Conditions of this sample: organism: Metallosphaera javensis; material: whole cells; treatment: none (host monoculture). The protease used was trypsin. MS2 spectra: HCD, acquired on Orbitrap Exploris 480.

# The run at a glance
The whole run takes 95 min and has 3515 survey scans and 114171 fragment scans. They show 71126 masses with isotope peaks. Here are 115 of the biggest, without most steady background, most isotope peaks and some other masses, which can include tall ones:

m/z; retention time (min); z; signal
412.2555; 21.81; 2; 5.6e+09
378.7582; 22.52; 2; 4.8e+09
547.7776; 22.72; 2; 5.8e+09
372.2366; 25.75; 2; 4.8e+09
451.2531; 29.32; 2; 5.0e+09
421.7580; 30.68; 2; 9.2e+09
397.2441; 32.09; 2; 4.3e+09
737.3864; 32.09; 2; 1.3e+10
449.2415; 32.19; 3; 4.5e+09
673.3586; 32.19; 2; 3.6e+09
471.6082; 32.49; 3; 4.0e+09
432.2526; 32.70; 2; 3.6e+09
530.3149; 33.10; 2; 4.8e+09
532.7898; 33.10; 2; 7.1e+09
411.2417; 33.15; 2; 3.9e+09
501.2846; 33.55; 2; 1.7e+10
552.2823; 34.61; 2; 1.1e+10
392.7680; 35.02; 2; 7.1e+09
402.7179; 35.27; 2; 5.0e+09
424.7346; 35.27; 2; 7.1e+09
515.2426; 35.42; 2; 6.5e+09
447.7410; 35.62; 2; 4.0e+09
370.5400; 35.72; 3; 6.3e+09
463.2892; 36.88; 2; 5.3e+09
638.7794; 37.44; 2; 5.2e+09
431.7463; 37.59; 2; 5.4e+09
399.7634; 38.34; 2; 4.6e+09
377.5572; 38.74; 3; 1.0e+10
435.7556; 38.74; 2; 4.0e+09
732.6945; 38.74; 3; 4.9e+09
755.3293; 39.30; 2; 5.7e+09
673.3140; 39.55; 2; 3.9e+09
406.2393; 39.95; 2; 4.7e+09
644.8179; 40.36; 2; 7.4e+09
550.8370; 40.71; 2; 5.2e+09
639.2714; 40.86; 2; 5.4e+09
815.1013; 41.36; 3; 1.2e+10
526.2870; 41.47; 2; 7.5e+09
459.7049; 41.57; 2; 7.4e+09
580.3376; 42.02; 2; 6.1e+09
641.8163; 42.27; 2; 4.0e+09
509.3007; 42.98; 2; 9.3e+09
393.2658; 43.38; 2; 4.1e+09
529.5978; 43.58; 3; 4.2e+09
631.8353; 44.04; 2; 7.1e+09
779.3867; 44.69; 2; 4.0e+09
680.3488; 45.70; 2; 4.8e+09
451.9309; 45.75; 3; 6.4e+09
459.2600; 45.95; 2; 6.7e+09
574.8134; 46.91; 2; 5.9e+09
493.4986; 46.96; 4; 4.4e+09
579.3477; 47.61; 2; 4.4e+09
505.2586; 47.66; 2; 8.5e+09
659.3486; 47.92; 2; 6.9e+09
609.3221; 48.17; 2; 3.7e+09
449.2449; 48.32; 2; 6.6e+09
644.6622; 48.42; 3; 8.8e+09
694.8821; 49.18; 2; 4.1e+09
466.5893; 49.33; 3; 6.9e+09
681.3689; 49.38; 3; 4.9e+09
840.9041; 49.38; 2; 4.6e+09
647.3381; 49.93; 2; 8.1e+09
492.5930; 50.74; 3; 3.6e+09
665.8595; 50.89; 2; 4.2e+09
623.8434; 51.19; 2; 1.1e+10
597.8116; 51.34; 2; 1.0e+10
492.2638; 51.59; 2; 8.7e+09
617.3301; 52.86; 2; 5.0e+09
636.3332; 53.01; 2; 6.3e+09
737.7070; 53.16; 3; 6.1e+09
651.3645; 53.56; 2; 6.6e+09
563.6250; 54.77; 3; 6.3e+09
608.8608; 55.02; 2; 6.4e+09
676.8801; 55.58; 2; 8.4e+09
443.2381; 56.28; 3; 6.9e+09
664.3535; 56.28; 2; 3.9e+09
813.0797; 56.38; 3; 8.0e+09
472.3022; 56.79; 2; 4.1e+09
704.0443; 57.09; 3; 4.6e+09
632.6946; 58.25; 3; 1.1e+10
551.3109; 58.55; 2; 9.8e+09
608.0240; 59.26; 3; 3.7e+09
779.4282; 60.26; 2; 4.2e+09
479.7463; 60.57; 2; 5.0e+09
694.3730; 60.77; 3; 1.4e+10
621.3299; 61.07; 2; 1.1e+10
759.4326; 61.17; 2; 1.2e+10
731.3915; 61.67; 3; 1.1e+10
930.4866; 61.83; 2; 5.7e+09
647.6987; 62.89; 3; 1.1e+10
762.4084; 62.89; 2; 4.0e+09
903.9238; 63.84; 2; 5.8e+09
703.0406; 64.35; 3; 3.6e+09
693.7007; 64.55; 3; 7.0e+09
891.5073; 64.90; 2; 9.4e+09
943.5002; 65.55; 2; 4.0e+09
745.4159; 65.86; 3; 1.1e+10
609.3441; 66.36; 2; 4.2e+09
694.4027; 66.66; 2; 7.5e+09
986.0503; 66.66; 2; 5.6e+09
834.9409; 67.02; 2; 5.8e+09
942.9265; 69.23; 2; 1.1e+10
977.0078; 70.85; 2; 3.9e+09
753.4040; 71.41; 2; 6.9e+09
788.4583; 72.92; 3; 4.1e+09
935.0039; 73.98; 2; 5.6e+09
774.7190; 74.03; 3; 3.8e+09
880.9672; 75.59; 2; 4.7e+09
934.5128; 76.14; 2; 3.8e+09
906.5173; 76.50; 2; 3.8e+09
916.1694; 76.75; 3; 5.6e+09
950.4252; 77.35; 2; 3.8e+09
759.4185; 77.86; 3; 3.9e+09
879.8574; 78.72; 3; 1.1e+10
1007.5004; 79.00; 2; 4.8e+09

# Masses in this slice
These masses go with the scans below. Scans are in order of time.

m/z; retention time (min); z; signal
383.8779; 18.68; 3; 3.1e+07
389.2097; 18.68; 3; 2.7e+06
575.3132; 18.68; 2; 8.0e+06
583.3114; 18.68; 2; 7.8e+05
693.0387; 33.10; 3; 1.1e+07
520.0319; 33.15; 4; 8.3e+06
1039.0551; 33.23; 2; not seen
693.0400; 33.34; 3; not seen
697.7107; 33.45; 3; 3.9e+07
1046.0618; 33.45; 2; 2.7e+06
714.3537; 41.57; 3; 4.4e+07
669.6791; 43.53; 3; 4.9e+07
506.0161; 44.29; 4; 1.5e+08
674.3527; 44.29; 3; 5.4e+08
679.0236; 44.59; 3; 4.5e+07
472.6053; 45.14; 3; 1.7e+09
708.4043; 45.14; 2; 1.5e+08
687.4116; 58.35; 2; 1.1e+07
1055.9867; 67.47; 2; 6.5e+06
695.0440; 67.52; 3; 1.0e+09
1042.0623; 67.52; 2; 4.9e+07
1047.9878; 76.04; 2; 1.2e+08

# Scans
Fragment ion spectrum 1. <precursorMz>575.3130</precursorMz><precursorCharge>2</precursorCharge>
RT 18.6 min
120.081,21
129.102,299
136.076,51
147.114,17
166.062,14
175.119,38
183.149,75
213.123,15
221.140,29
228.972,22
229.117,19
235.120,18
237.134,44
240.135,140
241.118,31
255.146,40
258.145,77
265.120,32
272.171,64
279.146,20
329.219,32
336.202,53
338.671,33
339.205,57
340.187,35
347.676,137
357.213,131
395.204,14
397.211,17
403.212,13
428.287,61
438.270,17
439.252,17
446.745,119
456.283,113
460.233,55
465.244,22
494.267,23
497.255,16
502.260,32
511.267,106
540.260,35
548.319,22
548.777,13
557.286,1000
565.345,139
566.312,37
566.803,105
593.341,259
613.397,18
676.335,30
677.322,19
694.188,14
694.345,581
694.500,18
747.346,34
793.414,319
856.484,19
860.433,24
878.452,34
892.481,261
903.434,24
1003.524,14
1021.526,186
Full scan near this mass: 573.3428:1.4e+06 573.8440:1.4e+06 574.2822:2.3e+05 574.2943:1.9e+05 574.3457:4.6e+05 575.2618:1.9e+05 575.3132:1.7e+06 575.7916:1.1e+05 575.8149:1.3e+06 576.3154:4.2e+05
Assignment: KEVVHPGMPR (high)
Peak labels: y1 = 175.119 | EV internal = 229.117 | HP internal = 235.120 | VH internal = 237.134 | b2-H2O = 240.135 | b2-NH3 = 241.118 | y2-NH3 = 255.146 | b2 = 258.145 | y2 = 272.171 | y5^2 = 279.146 | a3 = 329.219 | VVH internal = 336.202 | b3-H2O = 339.205 | b3-NH3 = 340.187 | y6^2 = 347.676 | b3 = 357.213 | y7^2 = 397.211 | y3 = 403.212 | a4 = 428.287 | b4-H2O = 438.270 | b4-NH3 = 439.252 | y8^2 = 446.745 | b4 = 456.283 | y4 = 460.233 | EVVH internal = 465.244 | y9-H2O^2 = 502.260 | y9^2 = 511.267 | y5-NH3 = 540.260 | y5 = 557.286 | a5 = 565.345 | prec-H2O^2 = 566.312 | prec-NH3^2 = 566.803 | b5 = 593.341 | y6-NH3 = 677.322 | y6 = 694.345 | y7 = 793.414 | b8 = 878.452 | y8 = 892.481 | y9 = 1021.526

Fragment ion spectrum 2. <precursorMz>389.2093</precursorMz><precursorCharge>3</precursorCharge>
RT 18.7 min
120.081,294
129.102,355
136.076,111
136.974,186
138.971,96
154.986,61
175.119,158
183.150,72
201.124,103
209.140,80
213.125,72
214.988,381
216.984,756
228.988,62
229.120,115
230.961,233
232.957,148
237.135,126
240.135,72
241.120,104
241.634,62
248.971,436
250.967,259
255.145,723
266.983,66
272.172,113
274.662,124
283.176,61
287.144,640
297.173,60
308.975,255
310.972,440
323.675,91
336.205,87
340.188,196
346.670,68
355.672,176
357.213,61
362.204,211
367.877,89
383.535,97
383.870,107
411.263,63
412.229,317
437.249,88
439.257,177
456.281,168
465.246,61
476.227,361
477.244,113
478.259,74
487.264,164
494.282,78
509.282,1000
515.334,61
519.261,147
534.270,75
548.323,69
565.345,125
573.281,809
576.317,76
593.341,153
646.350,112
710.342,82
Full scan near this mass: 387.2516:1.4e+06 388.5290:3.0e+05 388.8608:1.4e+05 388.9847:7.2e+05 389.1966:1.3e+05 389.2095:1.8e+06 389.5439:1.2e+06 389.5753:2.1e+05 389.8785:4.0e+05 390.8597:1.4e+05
Against scan 1, the neutral mass is about 15.99 Da heavier. The peaks in common include that scan's b3, b4, b5, y1 and y2. Moved by the same mass, divided by the ion's charge: that scan's y4 to 476.227, y5 to 573.281, y5^2 to 287.144, y6 to 710.342, y6^2 to 355.672.
Assignment: KEVVHPGM[Oxidation]PR (high)
Peak labels: y1 = 175.119 | b2-H2O = 240.135 | b2-NH3 = 241.120 | y2-NH3 = 255.145 | y2 = 272.172 | y5^2 = 287.144 | b5^2 = 297.173 | y6-CH4SO^2 = 323.675 | VVH internal = 336.205 | b3-NH3 = 340.188 | y6^2 = 355.672 | b3 = 357.213 | prec-CH4SO^3 = 367.877 | prec-NH3^3 = 383.535 | prec-NH3^3 isotope = 383.870 | y4-CH4SO = 412.229 | b4-NH3 = 439.257 | b4 = 456.281 | EVVH internal = 465.246 | y4 = 476.227 | y9-CH4SO^2 = 487.264 | y5-CH4SO = 509.282 | y9^2 = 519.261 | a5 = 565.345 | y5 = 573.281 | b5-NH3 = 576.317 | b5 = 593.341 | y6 = 710.342

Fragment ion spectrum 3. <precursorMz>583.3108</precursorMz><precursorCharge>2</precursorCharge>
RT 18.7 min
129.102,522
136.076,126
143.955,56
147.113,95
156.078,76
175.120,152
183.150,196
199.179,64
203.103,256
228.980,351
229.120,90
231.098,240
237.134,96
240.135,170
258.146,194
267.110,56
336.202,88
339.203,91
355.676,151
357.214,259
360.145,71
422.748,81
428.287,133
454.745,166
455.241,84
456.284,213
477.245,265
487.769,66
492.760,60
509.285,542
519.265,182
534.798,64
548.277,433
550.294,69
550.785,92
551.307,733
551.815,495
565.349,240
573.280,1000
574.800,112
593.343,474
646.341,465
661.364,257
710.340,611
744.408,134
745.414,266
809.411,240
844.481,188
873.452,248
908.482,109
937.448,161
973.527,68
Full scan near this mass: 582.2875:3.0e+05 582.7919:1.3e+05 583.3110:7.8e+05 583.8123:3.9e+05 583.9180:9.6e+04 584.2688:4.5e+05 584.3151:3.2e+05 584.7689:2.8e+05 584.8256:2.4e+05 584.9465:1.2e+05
The same neutral mass as scan 2, in a different charge state and at about the same time. The peaks in common include scan 2's b3, b4, b5, y1, y5, y6, y6^2 and y9^2.
Assignment: KEVVHPGM[Oxidation]PR (medium); or KEVVHP[Oxidation]GMPR (very low)
The doubt is over which residue is modified.
Peak labels for the first candidate: y1 = 175.120 | b2-H2O = 240.135 | b2 = 258.146 | VVH internal = 336.202 | b3-H2O = 339.203 | y6^2 = 355.676 | b3 = 357.214 | y8-CH4SO^2 = 422.748 | a4 = 428.287 | y8^2 = 454.745 | b4 = 456.284 | y5-CH4SO = 509.285 | y9^2 = 519.265 | a5 = 565.349 | y5 = 573.280 | prec-NH3^2 = 574.800 | b5 = 593.343 | y6-CH4SO = 646.341 | y6 = 710.340 | y7-CH4SO = 745.414 | y7 = 809.411 | y8-CH4SO = 844.481 | y8 = 908.482 | y9-CH4SO = 973.527

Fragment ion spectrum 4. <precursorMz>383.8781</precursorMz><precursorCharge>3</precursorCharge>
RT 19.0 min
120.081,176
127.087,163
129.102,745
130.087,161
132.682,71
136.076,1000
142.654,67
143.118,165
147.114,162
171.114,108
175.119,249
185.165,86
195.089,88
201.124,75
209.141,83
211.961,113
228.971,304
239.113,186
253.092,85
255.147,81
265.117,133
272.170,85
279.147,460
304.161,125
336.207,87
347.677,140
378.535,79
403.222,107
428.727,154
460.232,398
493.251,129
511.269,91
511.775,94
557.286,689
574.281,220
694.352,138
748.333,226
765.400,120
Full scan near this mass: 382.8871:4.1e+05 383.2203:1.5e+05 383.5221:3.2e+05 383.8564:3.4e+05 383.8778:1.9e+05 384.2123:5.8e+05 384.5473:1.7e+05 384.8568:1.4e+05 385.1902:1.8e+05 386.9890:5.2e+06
The same neutral mass as scan 1, at another charge and at about the same time. Shared peaks include scan 1's y1, y2, y4, y5, y5^2, y6, y6^2 and y9^2.
Assignment: KEVVHPGMPR (high)
Peak labels: y1 = 175.119 | y2-NH3 = 255.147 | y2 = 272.170 | y5^2 = 279.147 | y6^2 = 347.677 | y4 = 460.232 | y9^2 = 511.269 | y9^2 isotope = 511.775 | y5 = 557.286 | y6 = 694.352

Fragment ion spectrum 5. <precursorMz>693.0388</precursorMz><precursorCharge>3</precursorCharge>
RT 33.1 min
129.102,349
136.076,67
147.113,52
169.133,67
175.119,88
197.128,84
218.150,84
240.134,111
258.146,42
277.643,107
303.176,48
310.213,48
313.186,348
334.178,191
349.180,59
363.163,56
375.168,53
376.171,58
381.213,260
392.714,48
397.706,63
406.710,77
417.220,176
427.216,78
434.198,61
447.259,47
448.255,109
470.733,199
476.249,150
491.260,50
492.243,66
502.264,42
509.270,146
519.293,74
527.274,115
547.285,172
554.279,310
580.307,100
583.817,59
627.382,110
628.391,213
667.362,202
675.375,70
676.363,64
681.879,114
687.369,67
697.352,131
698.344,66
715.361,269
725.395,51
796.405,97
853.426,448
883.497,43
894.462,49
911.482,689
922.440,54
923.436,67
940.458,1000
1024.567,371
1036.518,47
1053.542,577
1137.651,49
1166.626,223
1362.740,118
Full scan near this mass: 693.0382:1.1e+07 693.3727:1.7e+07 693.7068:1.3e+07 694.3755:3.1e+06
Assignment: KELEQSPVILSGELHNQR (low); or KELEQSPIVLSGELHNQR (very low)
The peaks leave doubt about the order of one residue pair.
Peak labels for the first candidate: PV-CO internal = 169.133 | y1 = 175.119 | PV internal = 197.128 | b2-H2O = 240.134 | b2 = 258.146 | y4^2 = 277.643 | y2 = 303.176 | PVI internal = 310.213 | b6-H2O^2 = 349.180 | b7-H2O^2 = 397.706 | b7^2 = 406.710 | y3 = 417.220 | y7^2 = 427.216 | y8^2 = 470.733 | y9^2 = 527.274 | y4 = 554.279 | y10^2 = 583.817 | y5 = 667.362 | y12^2 = 681.879 | prec-NH3^3 = 687.369 | b6-H2O = 697.352 | b6 = 715.361 | y13^2 = 725.395 | y6 = 796.405 | y7 = 853.426 | b8-NH3 = 894.462 | b8 = 911.482 | y8-H2O = 922.440 | y8-NH3 = 923.436 | y8 = 940.458 | b9 = 1024.567 | y9-NH3 = 1036.518 | y9 = 1053.542 | b10 = 1137.651 | y10 = 1166.626 | y12 = 1362.740

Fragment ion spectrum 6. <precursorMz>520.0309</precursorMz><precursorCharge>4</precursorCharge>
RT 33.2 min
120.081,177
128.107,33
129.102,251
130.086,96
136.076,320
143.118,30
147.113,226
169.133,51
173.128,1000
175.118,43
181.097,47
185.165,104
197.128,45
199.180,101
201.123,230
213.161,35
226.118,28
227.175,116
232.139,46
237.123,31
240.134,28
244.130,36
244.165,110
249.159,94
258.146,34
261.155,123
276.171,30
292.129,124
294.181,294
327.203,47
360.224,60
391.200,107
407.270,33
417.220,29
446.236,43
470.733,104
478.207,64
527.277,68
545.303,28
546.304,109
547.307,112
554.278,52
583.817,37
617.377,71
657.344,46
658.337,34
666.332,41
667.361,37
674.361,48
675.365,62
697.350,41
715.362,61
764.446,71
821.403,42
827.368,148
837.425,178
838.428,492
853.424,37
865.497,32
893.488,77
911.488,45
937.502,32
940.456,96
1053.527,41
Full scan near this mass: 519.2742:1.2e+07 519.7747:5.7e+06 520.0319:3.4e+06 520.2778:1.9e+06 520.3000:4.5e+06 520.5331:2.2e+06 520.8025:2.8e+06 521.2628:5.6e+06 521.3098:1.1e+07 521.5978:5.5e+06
Assignment: KELEQSPIVLSGELHNQR (fairly high)
Peak labels: y1 = 175.118 | b2-H2O = 240.134 | b2 = 258.146 | y3 = 417.220 | y8^2 = 470.733 | y9^2 = 527.277 | y4 = 554.278 | y5 = 667.361 | b6-H2O = 697.350 | b6 = 715.362 | y7 = 853.424 | y8 = 940.456
Another precursor seems to contribute: TVYQWVNK/2 at m/z 519.27, with y1 = 147.113 | b2 = 201.123 | y2 = 261.155 | y3 = 360.224 | y4 = 546.304 | y5 = 674.361 | y6 = 837.425

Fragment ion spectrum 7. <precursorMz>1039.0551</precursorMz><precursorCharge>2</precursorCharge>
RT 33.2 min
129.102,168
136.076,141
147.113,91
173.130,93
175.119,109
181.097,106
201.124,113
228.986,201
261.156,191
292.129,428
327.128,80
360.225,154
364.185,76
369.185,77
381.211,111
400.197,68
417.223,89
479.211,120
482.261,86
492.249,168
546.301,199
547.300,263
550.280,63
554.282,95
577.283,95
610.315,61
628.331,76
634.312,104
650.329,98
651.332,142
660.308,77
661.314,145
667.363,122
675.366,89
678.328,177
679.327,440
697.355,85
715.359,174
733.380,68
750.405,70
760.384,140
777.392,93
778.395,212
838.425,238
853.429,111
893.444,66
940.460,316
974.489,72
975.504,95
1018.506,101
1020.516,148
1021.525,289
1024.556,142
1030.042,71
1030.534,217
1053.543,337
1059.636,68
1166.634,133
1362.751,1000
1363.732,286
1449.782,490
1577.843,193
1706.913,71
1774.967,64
The same neutral mass as scan 6, in a different charge state and at about the same time. Shared peaks include that scan's b6, y1, y3, y4, y5, y7 and y8.
Assignment: KELEQSPIVLSGELHNQR (high)
Peak labels: LS-CO internal = 173.130 | y1 = 175.119 | LS internal = 201.124 | y3-NH3 = 400.197 | y3 = 417.223 | b4-H2O = 482.261 | y4 = 554.282 | b5-H2O = 610.315 | b5 = 628.331 | y5-NH3 = 650.329 | y5 = 667.363 | b6-H2O = 697.355 | b6 = 715.359 | y6-H2O = 778.395 | y7 = 853.429 | y8 = 940.460 | b9 = 1024.556 | prec-H2O^2 = 1030.042 | prec-NH3^2 = 1030.534 | y9 = 1053.543 | y12 = 1362.751 | y13 = 1449.782 | y14 = 1577.843

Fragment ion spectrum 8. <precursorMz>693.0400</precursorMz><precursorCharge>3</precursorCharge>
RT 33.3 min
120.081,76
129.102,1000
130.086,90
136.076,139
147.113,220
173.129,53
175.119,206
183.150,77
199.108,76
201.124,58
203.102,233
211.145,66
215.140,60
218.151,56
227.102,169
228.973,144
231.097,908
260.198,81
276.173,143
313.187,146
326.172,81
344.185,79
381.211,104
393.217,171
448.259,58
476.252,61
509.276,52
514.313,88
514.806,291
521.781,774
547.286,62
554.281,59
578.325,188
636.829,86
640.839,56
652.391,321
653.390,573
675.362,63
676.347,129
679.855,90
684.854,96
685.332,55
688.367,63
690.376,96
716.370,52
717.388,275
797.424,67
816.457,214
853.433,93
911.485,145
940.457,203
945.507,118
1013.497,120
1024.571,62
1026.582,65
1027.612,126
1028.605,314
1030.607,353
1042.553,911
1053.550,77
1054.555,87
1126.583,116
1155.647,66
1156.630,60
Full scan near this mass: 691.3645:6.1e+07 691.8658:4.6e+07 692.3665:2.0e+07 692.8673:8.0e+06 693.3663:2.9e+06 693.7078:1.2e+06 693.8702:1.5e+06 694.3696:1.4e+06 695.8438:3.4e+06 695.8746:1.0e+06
Same neutral mass as scan 7, at another charge and at about the same time. The peaks in common include that scan's b9, y1, y4, y7, y8 and y9.
Assignment: KELEQSPIVLSGELHNQR (fairly high)
Peak labels: y1 = 175.119 | y4 = 554.281 | y7 = 853.433 | y8 = 940.457 | b9 = 1024.571 | y9 = 1053.550 | y9 isotope = 1054.555

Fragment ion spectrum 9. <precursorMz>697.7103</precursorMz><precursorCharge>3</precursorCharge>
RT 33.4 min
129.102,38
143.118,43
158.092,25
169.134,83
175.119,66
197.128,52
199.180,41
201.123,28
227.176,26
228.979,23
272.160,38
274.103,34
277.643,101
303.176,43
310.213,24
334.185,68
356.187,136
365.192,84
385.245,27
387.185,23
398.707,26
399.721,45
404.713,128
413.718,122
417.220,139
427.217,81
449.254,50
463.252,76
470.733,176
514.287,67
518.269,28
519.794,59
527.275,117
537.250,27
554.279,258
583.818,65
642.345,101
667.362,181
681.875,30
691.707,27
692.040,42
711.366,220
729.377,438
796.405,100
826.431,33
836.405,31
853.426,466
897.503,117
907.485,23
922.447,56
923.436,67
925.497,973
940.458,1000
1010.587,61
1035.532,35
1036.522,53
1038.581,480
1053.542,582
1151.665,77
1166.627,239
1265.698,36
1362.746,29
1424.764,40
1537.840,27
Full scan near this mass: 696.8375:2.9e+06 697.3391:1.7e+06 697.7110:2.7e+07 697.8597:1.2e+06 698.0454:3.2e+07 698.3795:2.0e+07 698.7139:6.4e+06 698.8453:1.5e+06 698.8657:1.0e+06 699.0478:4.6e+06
Assignment: K[Methyl]ELEQSPVILSGELHNQR (medium)
Peak labels: y1-NH3 = 158.092 | PV-CO internal = 169.134 | y1 = 175.119 | PV internal = 197.128 | IL-CO internal = 199.180 | LS internal = 201.123 | IL internal = 227.176 | b2 = 272.160 | SGE internal = 274.103 | y4^2 = 277.643 | y2 = 303.176 | PVI internal = 310.213 | y5^2 = 334.185 | b6-H2O^2 = 356.187 | b6^2 = 365.192 | b3 = 385.245 | LSGE internal = 387.185 | y6^2 = 398.707 | b7-H2O^2 = 404.713 | b7^2 = 413.718 | y3 = 417.220 | y7^2 = 427.217 | b8^2 = 463.252 | y8^2 = 470.733 | b4 = 514.287 | y9-H2O^2 = 518.269 | b9^2 = 519.794 | y9^2 = 527.275 | y4-NH3 = 537.250 | y4 = 554.279 | y10^2 = 583.818 | b5 = 642.345 | y5 = 667.362 | y12^2 = 681.875 | prec-H2O^3 = 691.707 | prec-NH3^3 = 692.040 | b6-H2O = 711.366 | b6 = 729.377 | y6 = 796.405 | b7 = 826.431 | y7-NH3 = 836.405 | y7 = 853.426 | a8 = 897.503 | b8-H2O = 907.485 | y8-H2O = 922.447 | y8-NH3 = 923.436 | b8 = 925.497 | y8 = 940.458 | a9 = 1010.587 | y9-H2O = 1035.532 | y9-NH3 = 1036.522 | b9 = 1038.581 | y9 = 1053.542 | b10 = 1151.665 | y10 = 1166.627 | y11 = 1265.698 | y12 = 1362.746 | b13 = 1424.764 | b14 = 1537.840

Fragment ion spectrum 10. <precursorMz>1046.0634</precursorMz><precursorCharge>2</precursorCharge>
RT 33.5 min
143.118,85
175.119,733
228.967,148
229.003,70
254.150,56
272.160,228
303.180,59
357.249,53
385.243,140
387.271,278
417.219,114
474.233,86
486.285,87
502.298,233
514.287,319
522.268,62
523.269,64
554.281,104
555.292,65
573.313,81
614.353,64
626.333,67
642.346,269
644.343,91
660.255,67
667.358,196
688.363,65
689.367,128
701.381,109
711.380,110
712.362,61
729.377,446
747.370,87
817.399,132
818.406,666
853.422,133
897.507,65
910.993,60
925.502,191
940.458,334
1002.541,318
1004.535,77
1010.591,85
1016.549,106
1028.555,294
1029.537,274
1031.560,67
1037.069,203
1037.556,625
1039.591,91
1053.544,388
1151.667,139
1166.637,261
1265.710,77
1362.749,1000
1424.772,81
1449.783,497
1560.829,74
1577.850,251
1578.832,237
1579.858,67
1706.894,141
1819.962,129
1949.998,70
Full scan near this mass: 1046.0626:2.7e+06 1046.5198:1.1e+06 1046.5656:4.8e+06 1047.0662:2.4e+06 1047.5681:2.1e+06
Compared with scan 8, the neutral mass is about 14.01 Da heavier. Recurring here: that scan's y1, y4, y7, y8 and y9.
Assignment: K[Methyl]ELEQSPIVLSGELHNQR (medium); or K[Methyl]ELEQSPVILSGELHNQR (very low)
The peaks leave doubt about the order of one residue pair.
Peak labels for the first candidate: y1 = 175.119 | b2-H2O = 254.150 | b2 = 272.160 | y2 = 303.180 | a3 = 357.249 | b3 = 385.243 | y3 = 417.219 | b4 = 514.287 | y4 = 554.281 | a5 = 614.353 | b5 = 642.346 | y5 = 667.358 | a6 = 701.381 | b6-H2O = 711.380 | b6-NH3 = 712.362 | b6 = 729.377 | y7 = 853.422 | y8 = 940.458 | prec-H2O^2 = 1037.069 | prec-NH3^2 = 1037.556 | y9 = 1053.544 | b10 = 1151.667 | y11 = 1265.710 | y12 = 1362.749 | b13 = 1424.772 | y13 = 1449.783 | y14-NH3 = 1560.829 | y14 = 1577.850 | y15 = 1706.894 | y16 = 1819.962

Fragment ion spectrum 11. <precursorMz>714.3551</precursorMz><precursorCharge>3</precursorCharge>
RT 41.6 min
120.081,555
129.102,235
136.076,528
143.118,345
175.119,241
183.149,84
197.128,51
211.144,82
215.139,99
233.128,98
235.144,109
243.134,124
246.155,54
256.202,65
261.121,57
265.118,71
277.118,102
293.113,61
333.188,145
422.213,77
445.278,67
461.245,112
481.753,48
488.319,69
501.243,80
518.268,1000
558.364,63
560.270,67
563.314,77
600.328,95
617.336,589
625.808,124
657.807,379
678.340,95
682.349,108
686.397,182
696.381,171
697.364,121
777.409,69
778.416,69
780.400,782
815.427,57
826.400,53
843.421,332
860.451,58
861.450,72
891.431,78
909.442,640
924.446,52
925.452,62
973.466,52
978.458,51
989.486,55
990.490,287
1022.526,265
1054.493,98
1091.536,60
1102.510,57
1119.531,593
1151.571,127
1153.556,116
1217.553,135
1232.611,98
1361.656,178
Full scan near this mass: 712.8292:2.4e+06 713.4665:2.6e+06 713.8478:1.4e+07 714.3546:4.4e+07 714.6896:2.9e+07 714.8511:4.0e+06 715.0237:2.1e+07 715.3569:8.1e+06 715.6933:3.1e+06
Assignment: LK[Methyl]TENNEFEIEYVGQGTR (fairly high)
Peak labels: immonium F = 120.081 | immonium Y = 136.076 | y1 = 175.119 | EI-CO internal = 215.139 | EI internal = 243.134 | b2 = 256.202 | EY-CO internal = 265.118 | EF internal = 277.118 | EY internal = 293.113 | y3 = 333.188 | b7^2 = 422.213 | y4 = 461.245 | y5-NH3 = 501.243 | y5 = 518.268 | b9^2 = 560.270 | y6 = 617.336 | y7 = 780.400 | a7 = 815.427 | b7-NH3 = 826.400 | b7 = 843.421 | y8-H2O = 891.431 | y8 = 909.442 | b16-H2O^2 = 924.446 | b8-NH3 = 973.466 | b8 = 990.490 | y9 = 1022.526 | a9 = 1091.536 | b9-NH3 = 1102.510 | b9 = 1119.531 | y10 = 1151.571 | b10 = 1232.611 | b11 = 1361.656

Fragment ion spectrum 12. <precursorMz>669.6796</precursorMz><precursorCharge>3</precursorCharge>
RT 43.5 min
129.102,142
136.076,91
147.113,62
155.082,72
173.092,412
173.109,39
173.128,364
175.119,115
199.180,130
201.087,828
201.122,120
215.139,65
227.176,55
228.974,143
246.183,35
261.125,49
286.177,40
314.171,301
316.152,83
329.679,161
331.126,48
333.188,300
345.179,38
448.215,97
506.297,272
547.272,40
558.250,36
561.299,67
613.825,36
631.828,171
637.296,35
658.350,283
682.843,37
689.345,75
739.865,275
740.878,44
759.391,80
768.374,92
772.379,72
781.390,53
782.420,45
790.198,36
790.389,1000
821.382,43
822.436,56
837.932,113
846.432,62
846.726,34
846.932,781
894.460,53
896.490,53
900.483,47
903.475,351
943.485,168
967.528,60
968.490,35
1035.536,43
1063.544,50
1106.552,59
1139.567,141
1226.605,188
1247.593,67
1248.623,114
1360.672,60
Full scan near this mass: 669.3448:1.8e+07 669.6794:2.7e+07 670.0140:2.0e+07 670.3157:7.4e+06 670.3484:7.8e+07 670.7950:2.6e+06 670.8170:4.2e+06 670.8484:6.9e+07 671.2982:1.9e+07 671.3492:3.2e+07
Assignment: SIDVTKDPTEVFKAEAEK (fairly high)
Peak labels: y1-H2O = 129.102 | y1 = 147.113 | a2 = 173.128 | b2 = 201.122 | b6-NH3^2 = 314.171 | b3 = 316.152 | y6-NH3^2 = 329.679 | TKD internal = 345.179 | y5 = 547.272 | y6-NH3 = 658.350 | b7 = 759.391 | y7 = 822.436 | y15-NH3^2 = 837.932 | y15^2 = 846.432 | y11 = 1248.623

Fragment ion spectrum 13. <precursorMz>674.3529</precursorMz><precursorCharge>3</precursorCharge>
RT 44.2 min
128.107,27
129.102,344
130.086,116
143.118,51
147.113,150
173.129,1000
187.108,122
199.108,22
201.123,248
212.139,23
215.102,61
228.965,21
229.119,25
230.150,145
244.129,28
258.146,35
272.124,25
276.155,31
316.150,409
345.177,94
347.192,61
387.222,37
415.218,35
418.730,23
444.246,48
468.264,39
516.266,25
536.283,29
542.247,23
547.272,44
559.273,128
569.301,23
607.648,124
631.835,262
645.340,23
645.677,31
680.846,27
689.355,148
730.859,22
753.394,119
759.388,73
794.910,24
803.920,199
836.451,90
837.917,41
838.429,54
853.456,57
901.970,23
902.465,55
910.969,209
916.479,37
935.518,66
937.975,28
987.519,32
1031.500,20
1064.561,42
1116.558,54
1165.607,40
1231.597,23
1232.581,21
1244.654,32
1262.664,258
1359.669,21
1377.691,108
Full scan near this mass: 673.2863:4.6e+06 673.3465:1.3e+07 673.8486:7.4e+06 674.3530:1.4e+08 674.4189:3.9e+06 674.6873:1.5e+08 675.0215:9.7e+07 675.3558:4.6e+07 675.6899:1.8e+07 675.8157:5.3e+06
Against scan 12, this peptide measures about 14.02 Da heavier. Shared peaks include scan 12's b2, b3, b7, y1 and y5. Moved by the same mass, divided by the ion's charge: that scan's y7 to 836.451, y11 to 1262.664, y15^2 to 853.456.
Assignment: SIDVTKDPTEVFK[Methyl]AEAEK (fairly high)
Peak labels: y1-H2O = 129.102 | y1-NH3 = 130.086 | y1 = 147.113 | a2 = 173.129 | DV-CO internal = 187.108 | PT internal = 199.108 | b2 = 201.123 | TK-H2O internal = 212.139 | DV internal = 215.102 | ID internal = 229.119 | TK internal = 230.150 | KD internal = 244.129 | y2-H2O = 258.146 | AEA internal = 272.124 | y2 = 276.155 | b3 = 316.150 | TKD internal = 345.177 | y3 = 347.192 | a4 = 387.222 | b4 = 415.218 | y7^2 = 418.730 | DVTK internal = 444.246 | y8^2 = 468.264 | b5 = 516.266 | y5 = 547.272 | y15^3 = 569.301 | y16^3 = 607.648 | y11^2 = 631.835 | y17^3 = 645.340 | y17^3 isotope = 645.677 | y12^2 = 689.355 | y13^2 = 753.394 | b7 = 759.388 | y14-H2O^2 = 794.910 | y14^2 = 803.920 | y7 = 836.451 | b8-H2O = 838.429 | y15^2 = 853.456 | y16-H2O^2 = 901.970 | y16^2 = 910.969 | y8 = 935.518 | b17^2 = 937.975 | y9 = 1064.561 | y10 = 1165.607 | y11-H2O = 1244.654 | y11 = 1262.664 | y12-H2O = 1359.669 | y12 = 1377.691

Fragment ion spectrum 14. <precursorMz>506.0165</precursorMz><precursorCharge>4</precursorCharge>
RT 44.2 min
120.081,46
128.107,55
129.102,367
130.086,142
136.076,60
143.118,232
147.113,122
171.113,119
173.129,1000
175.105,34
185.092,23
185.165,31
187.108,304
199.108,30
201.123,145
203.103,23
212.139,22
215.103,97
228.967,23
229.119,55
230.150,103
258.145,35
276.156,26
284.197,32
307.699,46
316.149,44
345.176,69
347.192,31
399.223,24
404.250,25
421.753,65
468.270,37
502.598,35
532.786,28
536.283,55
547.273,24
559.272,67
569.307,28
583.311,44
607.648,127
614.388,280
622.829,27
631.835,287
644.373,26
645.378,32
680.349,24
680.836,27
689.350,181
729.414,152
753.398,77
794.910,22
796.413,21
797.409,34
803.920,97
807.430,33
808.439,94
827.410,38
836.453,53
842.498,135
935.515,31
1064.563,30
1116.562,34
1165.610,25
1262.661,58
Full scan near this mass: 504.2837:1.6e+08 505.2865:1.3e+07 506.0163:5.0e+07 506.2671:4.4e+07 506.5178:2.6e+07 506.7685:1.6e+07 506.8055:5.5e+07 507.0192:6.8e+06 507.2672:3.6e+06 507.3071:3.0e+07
The same neutral mass as scan 13, at another charge and at about the same time. Recurring here: scan 13's y10, y11, y11^2, y12^2, y13^2, y14^2, y15^3 and y16^3.
Assignment: SIDVTKDPTEVFK[Methyl]AEAEK (fairly high)
Peak labels: immonium F = 120.081 | y1-H2O = 129.102 | y1-NH3 = 130.086 | y1 = 147.113 | PT-CO internal = 171.113 | a2 = 173.129 | DV-CO internal = 187.108 | PT internal = 199.108 | b2 = 201.123 | TK-H2O internal = 212.139 | DV internal = 215.103 | ID internal = 229.119 | TK internal = 230.150 | y2-H2O = 258.145 | y2 = 276.156 | b3 = 316.149 | TKD internal = 345.176 | y3 = 347.192 | y13^3 = 502.598 | y9^2 = 532.786 | y14^3 = 536.283 | y5 = 547.273 | y15^3 = 569.307 | y10^2 = 583.311 | y16^3 = 607.648 | y11-H2O^2 = 622.829 | y11^2 = 631.835 | y12-H2O^2 = 680.349 | y12-NH3^2 = 680.836 | y12^2 = 689.350 | y13^2 = 753.398 | y14-H2O^2 = 794.910 | y14^2 = 803.920 | y7 = 836.453 | y8 = 935.515 | y9 = 1064.563 | y10 = 1165.610 | y11 = 1262.661

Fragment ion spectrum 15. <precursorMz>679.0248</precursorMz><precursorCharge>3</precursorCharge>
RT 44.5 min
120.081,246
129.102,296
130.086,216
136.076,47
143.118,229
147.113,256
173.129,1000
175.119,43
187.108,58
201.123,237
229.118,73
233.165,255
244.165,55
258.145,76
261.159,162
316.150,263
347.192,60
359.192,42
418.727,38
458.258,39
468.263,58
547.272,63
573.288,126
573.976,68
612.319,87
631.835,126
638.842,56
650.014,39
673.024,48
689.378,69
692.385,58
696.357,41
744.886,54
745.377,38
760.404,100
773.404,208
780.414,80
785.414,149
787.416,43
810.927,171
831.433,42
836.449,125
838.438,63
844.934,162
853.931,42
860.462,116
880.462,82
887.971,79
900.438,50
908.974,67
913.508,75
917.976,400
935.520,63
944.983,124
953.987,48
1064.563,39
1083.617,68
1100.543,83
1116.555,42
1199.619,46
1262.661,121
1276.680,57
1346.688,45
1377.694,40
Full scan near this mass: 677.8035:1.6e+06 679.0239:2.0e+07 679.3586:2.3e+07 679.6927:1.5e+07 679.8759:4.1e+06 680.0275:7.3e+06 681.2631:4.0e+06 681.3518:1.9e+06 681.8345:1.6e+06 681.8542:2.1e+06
Assignment: unassigned

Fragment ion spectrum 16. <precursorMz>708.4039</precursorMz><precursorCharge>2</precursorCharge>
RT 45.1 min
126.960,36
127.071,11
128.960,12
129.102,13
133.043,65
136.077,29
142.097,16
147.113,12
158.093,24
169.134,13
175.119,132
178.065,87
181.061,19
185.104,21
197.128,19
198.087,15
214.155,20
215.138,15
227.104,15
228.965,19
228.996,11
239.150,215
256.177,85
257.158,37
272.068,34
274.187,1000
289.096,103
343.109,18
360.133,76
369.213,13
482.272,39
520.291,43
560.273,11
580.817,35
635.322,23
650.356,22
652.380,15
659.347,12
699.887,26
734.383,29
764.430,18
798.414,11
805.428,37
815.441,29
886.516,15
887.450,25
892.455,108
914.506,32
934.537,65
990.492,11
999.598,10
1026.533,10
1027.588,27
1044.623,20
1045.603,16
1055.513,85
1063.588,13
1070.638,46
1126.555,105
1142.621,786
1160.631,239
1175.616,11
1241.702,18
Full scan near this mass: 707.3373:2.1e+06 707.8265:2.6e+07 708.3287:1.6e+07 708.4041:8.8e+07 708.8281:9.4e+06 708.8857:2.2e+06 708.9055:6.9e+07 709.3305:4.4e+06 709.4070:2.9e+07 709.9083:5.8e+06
Assignment: VRPEGLYVLDVR (high)
Peak labels: immonium Y = 136.077 | y1-NH3 = 158.093 | y1 = 175.119 | PE internal = 227.104 | b2-NH3 = 239.150 | b2 = 256.177 | y2-NH3 = 257.158 | y2 = 274.187 | b4 = 482.272 | PEGLY internal = 560.273 | y10^2 = 580.817 | y11-NH3^2 = 650.356 | b6 = 652.380 | prec-NH3^2 = 699.887 | y6 = 764.430 | b7-NH3 = 798.414 | b7 = 815.441 | a8 = 886.516 | b8 = 914.506 | y8 = 934.537 | a9 = 999.598 | b9 = 1027.588 | y9 = 1063.588 | b10 = 1142.621 | y10 = 1160.631

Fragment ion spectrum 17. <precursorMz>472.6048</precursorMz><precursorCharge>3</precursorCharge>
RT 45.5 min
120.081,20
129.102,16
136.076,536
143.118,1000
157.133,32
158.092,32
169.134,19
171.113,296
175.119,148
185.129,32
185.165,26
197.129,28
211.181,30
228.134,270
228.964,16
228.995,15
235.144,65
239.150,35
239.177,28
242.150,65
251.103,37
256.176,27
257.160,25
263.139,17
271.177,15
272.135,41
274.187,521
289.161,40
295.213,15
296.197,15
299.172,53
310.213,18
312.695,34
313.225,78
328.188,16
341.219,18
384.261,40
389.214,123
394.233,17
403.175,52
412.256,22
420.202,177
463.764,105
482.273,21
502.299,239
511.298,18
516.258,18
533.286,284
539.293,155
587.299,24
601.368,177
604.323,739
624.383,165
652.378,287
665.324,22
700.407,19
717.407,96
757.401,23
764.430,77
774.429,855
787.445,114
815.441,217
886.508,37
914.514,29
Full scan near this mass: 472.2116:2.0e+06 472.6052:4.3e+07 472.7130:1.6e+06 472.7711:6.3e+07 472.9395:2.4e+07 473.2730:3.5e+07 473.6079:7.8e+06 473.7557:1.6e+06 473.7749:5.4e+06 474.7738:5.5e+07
Same neutral mass as scan 16, at another charge and at about the same time. Shared peaks include scan 16's b2, b4, b6, b7, b8, y1, y2 and y6.
Assignment: VRPEGLYVLDVR (high)
Peak labels: b2-NH3^2 = 120.081 | immonium Y = 136.076 | y1-NH3 = 158.092 | y1 = 175.119 | b2-NH3 = 239.150 | b2 = 256.176 | y2-NH3 = 257.160 | y2 = 274.187 | VLD internal = 328.188 | y3 = 389.214 | b4 = 482.273 | y4 = 502.299 | a5 = 511.298 | b5 = 539.293 | y5 = 601.368 | a6 = 624.383 | b6 = 652.378 | y6 = 764.430 | a7 = 787.445 | b7 = 815.441 | b8 = 914.514
Another precursor seems to contribute: GIGLAIMNR/2 at m/z 472.77, with b2 = 171.113 | b3 = 228.134 | y2 = 289.161 | b4 = 341.219 | b5 = 412.256 | y3 = 420.202 | y4 = 533.286 | y5 = 604.323 | y6 = 717.407 | y7 = 774.429

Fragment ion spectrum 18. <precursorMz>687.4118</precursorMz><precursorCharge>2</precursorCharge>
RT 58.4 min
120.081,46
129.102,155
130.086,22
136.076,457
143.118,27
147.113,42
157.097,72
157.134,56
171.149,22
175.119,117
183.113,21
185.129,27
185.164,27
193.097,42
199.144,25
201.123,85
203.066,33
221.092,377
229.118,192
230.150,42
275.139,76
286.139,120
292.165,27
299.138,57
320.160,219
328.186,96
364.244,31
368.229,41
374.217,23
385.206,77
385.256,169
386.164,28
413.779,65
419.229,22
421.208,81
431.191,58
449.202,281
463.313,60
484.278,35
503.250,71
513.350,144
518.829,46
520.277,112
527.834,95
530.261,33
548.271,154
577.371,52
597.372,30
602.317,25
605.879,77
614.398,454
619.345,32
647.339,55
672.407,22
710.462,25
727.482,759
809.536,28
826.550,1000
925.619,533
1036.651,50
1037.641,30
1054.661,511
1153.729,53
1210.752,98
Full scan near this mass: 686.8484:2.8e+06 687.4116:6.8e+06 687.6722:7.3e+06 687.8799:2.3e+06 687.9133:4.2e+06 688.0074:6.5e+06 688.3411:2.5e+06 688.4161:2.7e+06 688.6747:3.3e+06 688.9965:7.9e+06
Assignment: YGVEVVITKPLR (high)
Peak labels: GV-CO internal = 129.102 | immonium Y = 136.076 | GV internal = 157.097 | VV-CO internal = 171.149 | y1 = 175.119 | a2 = 193.097 | VV internal = 199.144 | VE-CO internal = 201.123 | b2 = 221.092 | VE internal = 229.118 | TK internal = 230.150 | GVE internal = 286.139 | a3 = 292.165 | b3 = 320.160 | VEV internal = 328.186 | y6^2 = 364.244 | y3-NH3 = 368.229 | GVEV internal = 385.206 | y3 = 385.256 | y7^2 = 413.779 | a4 = 421.208 | b4-H2O = 431.191 | b4 = 449.202 | y8^2 = 463.313 | y4 = 513.350 | y9-H2O^2 = 518.829 | a5 = 520.277 | y9^2 = 527.834 | b5-H2O = 530.261 | b5 = 548.271 | y10^2 = 577.371 | y5-NH3 = 597.372 | y11^2 = 605.879 | y5 = 614.398 | a6 = 619.345 | b6 = 647.339 | y6-NH3 = 710.462 | y6 = 727.482 | y7 = 826.550 | y8 = 925.619 | y9-H2O = 1036.651 | y9-NH3 = 1037.641 | y9 = 1054.661 | y10 = 1153.729 | y11 = 1210.752

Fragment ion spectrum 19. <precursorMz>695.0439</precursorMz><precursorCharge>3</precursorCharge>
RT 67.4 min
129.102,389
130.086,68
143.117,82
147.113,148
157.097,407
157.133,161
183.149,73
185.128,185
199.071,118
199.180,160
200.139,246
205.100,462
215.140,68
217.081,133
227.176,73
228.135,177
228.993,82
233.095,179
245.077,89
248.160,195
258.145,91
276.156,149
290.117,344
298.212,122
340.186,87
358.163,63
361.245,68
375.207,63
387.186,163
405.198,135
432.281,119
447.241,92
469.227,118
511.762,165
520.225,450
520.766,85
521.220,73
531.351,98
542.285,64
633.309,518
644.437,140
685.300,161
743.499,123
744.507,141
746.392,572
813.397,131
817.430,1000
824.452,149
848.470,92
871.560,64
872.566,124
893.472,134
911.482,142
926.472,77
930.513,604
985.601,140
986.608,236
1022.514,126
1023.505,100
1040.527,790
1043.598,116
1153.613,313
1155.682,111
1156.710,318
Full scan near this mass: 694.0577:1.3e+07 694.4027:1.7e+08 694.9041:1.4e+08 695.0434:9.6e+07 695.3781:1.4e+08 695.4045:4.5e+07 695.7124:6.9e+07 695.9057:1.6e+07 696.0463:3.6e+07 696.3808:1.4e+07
Assignment: NLKPLEESEIIAIIDEEK (high)
Peak labels: y1-H2O = 129.102 | y1-NH3 = 130.086 | y1 = 147.113 | IA-CO internal = 157.133 | IA internal = 185.128 | ES-H2O internal = 199.071 | II-CO internal = 199.180 | a2 = 200.139 | ES internal = 217.081 | II internal = 227.176 | b2 = 228.135 | DE internal = 245.077 | y2-H2O = 258.145 | y2 = 276.156 | IIA internal = 298.212 | PLE internal = 340.186 | IDE internal = 358.163 | y3-H2O = 387.186 | y3 = 405.198 | b8-H2O^2 = 447.241 | PLEE internal = 469.227 | b9-H2O^2 = 511.762 | y4 = 520.225 | b9^2 = 520.766 | y5 = 633.309 | PLEESE internal = 685.300 | y6 = 746.392 | y7 = 817.430 | b7 = 824.452 | b8-H2O = 893.472 | b8 = 911.482 | y8 = 930.513 | b9-H2O = 1022.514 | b9-NH3 = 1023.505 | b9 = 1040.527 | y9 = 1043.598 | b10 = 1153.613
Another precursor seems to contribute: TMGLNQVIVAITK/2 at m/z 694.40, with b2 = 233.095 | y2 = 248.160 | b3 = 290.117 | y3 = 361.245 | y4 = 432.281 | y5 = 531.351 | y6 = 644.437 | y7 = 743.499 | y8 = 871.560 | y9 = 985.601

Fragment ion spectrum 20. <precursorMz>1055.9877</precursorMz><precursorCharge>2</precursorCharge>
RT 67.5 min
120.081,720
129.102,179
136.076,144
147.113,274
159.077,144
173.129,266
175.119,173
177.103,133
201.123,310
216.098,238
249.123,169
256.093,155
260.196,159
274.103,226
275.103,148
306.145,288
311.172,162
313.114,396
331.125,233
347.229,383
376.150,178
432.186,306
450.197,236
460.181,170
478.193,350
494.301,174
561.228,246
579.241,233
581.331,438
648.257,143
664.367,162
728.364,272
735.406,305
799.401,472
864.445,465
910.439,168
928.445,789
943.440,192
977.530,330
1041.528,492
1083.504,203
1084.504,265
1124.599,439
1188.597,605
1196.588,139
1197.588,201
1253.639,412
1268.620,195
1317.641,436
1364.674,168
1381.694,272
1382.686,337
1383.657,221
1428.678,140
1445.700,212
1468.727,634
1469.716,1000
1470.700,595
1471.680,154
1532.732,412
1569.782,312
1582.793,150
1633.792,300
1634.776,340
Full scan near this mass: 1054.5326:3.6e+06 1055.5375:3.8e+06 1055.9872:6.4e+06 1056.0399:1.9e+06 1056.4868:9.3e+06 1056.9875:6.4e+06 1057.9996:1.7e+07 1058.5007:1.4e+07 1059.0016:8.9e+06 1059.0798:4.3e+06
Assignment: no peptide assigned

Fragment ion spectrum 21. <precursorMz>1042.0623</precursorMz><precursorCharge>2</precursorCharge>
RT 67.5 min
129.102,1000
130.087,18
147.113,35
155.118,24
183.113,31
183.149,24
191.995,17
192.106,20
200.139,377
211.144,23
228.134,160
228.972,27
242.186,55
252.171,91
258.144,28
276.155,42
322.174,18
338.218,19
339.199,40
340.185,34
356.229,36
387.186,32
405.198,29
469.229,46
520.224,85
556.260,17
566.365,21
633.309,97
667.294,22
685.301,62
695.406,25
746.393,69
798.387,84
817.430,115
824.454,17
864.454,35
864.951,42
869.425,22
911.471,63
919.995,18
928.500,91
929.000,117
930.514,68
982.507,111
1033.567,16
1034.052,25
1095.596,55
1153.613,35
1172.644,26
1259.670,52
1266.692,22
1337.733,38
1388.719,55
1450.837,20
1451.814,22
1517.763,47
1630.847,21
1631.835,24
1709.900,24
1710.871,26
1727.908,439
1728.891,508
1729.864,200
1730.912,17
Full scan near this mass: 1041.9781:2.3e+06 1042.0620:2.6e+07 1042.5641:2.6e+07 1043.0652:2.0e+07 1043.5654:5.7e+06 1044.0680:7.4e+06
The same neutral mass as scan 19, in a different charge state and at about the same time. Recurring here: scan 19's y1, y2, y3, y4, y5, y6, y7 and y8.
Assignment: NLKPLEESEIIAIIDEEK (high)
Peak labels: y1-H2O = 129.102 | y1-NH3 = 130.087 | y1 = 147.113 | PL-CO internal = 183.149 | a2 = 200.139 | PL internal = 211.144 | b2 = 228.134 | LK internal = 242.186 | y2-H2O = 258.144 | y2 = 276.155 | PLE-H2O internal = 322.174 | b3-H2O = 338.218 | b3-NH3 = 339.199 | PLE internal = 340.185 | b3 = 356.229 | y3-H2O = 387.186 | y3 = 405.198 | PLEE internal = 469.229 | y4 = 520.224 | PLEES internal = 556.260 | b5 = 566.365 | y5 = 633.309 | PLEESE internal = 685.301 | b6 = 695.406 | y6 = 746.393 | y7 = 817.430 | b7 = 824.454 | y15^2 = 864.454 | y15^2 isotope = 864.951 | y16-NH3^2 = 919.995 | y16^2 = 928.500 | y16^2 isotope = 929.000 | y8 = 930.514 | b10 = 1153.613 | y10 = 1172.644 | y11 = 1259.670 | b11 = 1266.692 | b12 = 1337.733 | y12 = 1388.719 | y13 = 1517.763 | y14 = 1630.847 | y15-H2O = 1709.900 | y15-NH3 = 1710.871 | y15 = 1727.908

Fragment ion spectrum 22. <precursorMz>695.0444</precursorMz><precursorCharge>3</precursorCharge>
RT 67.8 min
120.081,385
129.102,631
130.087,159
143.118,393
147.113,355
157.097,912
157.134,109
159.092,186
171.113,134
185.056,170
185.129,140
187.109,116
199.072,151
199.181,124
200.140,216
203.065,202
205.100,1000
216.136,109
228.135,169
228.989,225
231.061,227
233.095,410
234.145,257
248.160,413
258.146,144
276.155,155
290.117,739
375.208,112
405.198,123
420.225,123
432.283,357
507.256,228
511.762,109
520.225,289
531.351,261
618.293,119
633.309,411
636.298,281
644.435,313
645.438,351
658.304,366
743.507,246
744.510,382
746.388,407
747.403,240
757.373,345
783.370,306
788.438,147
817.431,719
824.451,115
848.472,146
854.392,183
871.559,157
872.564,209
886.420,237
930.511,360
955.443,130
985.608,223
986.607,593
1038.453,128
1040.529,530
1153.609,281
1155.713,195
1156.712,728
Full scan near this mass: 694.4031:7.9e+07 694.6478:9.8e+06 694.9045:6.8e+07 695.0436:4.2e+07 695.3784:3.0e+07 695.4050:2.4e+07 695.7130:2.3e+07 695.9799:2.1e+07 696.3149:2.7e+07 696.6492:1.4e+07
The same neutral mass as scan 21, in a different charge state and at about the same time. Recurring here: scan 21's y1, y2, y3, y4, y5, y6, y7 and y8.
Assignment: NLKPLEESEIIAIIDEEK (high)
Peak labels: y1-H2O = 129.102 | y1-NH3 = 130.087 | y1 = 147.113 | a2 = 200.140 | b2 = 228.135 | y2-H2O = 258.146 | y2 = 276.155 | y3 = 405.198 | b9-H2O^2 = 511.762 | y4 = 520.225 | y5 = 633.309 | y6 = 746.388 | y7 = 817.431 | b7 = 824.451 | y8 = 930.511 | b9 = 1040.529 | b10 = 1153.609
Another precursor seems to contribute: TMGLNQVIVAITK/2 at m/z 694.40, with b2 = 233.095 | y2 = 248.160 | b3 = 290.117 | y4 = 432.283 | y5 = 531.351 | y6 = 644.435 | y7 = 743.507 | y8 = 871.559 | y9 = 985.608 | y11 = 1155.713

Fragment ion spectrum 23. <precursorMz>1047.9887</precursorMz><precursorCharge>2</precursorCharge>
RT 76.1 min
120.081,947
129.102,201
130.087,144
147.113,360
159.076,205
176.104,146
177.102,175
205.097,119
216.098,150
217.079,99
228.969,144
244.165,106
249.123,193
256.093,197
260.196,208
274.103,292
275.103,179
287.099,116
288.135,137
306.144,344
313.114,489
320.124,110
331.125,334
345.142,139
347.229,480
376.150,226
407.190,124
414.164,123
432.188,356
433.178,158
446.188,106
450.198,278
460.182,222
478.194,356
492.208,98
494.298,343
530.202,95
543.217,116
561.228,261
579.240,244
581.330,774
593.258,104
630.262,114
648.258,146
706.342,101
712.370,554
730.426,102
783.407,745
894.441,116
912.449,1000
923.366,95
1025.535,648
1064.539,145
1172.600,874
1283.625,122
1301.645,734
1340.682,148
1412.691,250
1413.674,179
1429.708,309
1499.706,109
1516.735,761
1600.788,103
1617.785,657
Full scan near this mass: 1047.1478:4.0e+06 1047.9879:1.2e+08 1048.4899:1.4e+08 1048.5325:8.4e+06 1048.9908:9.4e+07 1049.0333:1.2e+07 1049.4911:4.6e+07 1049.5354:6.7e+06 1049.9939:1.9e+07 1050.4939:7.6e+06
Assignment: unknown

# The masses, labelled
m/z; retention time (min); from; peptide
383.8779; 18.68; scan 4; KEVVHPGMPR
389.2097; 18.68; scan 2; KEVVHPGM[Oxidation]PR
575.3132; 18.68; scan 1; KEVVHPGMPR
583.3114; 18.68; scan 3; KEVVHPGM[Oxidation]PR (site uncertain)
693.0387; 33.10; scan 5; KELEQSPVILSGELHNQR (uncertain)
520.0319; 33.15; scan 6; KELEQSPIVLSGELHNQR
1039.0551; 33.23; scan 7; KELEQSPIVLSGELHNQR
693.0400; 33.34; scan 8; KELEQSPIVLSGELHNQR
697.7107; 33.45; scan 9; K[Methyl]ELEQSPVILSGELHNQR (uncertain)
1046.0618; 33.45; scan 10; K[Methyl]ELEQSPIVLSGELHNQR (uncertain)
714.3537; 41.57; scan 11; LK[Methyl]TENNEFEIEYVGQGTR
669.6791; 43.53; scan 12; SIDVTKDPTEVFKAEAEK
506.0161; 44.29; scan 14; SIDVTKDPTEVFK[Methyl]AEAEK
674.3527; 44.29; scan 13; SIDVTKDPTEVFK[Methyl]AEAEK
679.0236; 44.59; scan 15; no label
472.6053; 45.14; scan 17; VRPEGLYVLDVR
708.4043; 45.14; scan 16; VRPEGLYVLDVR
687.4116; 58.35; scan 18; YGVEVVITKPLR
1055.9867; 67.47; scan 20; no label
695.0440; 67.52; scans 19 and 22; NLKPLEESEIIAIIDEEK
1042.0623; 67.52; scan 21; NLKPLEESEIIAIIDEEK
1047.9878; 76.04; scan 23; no label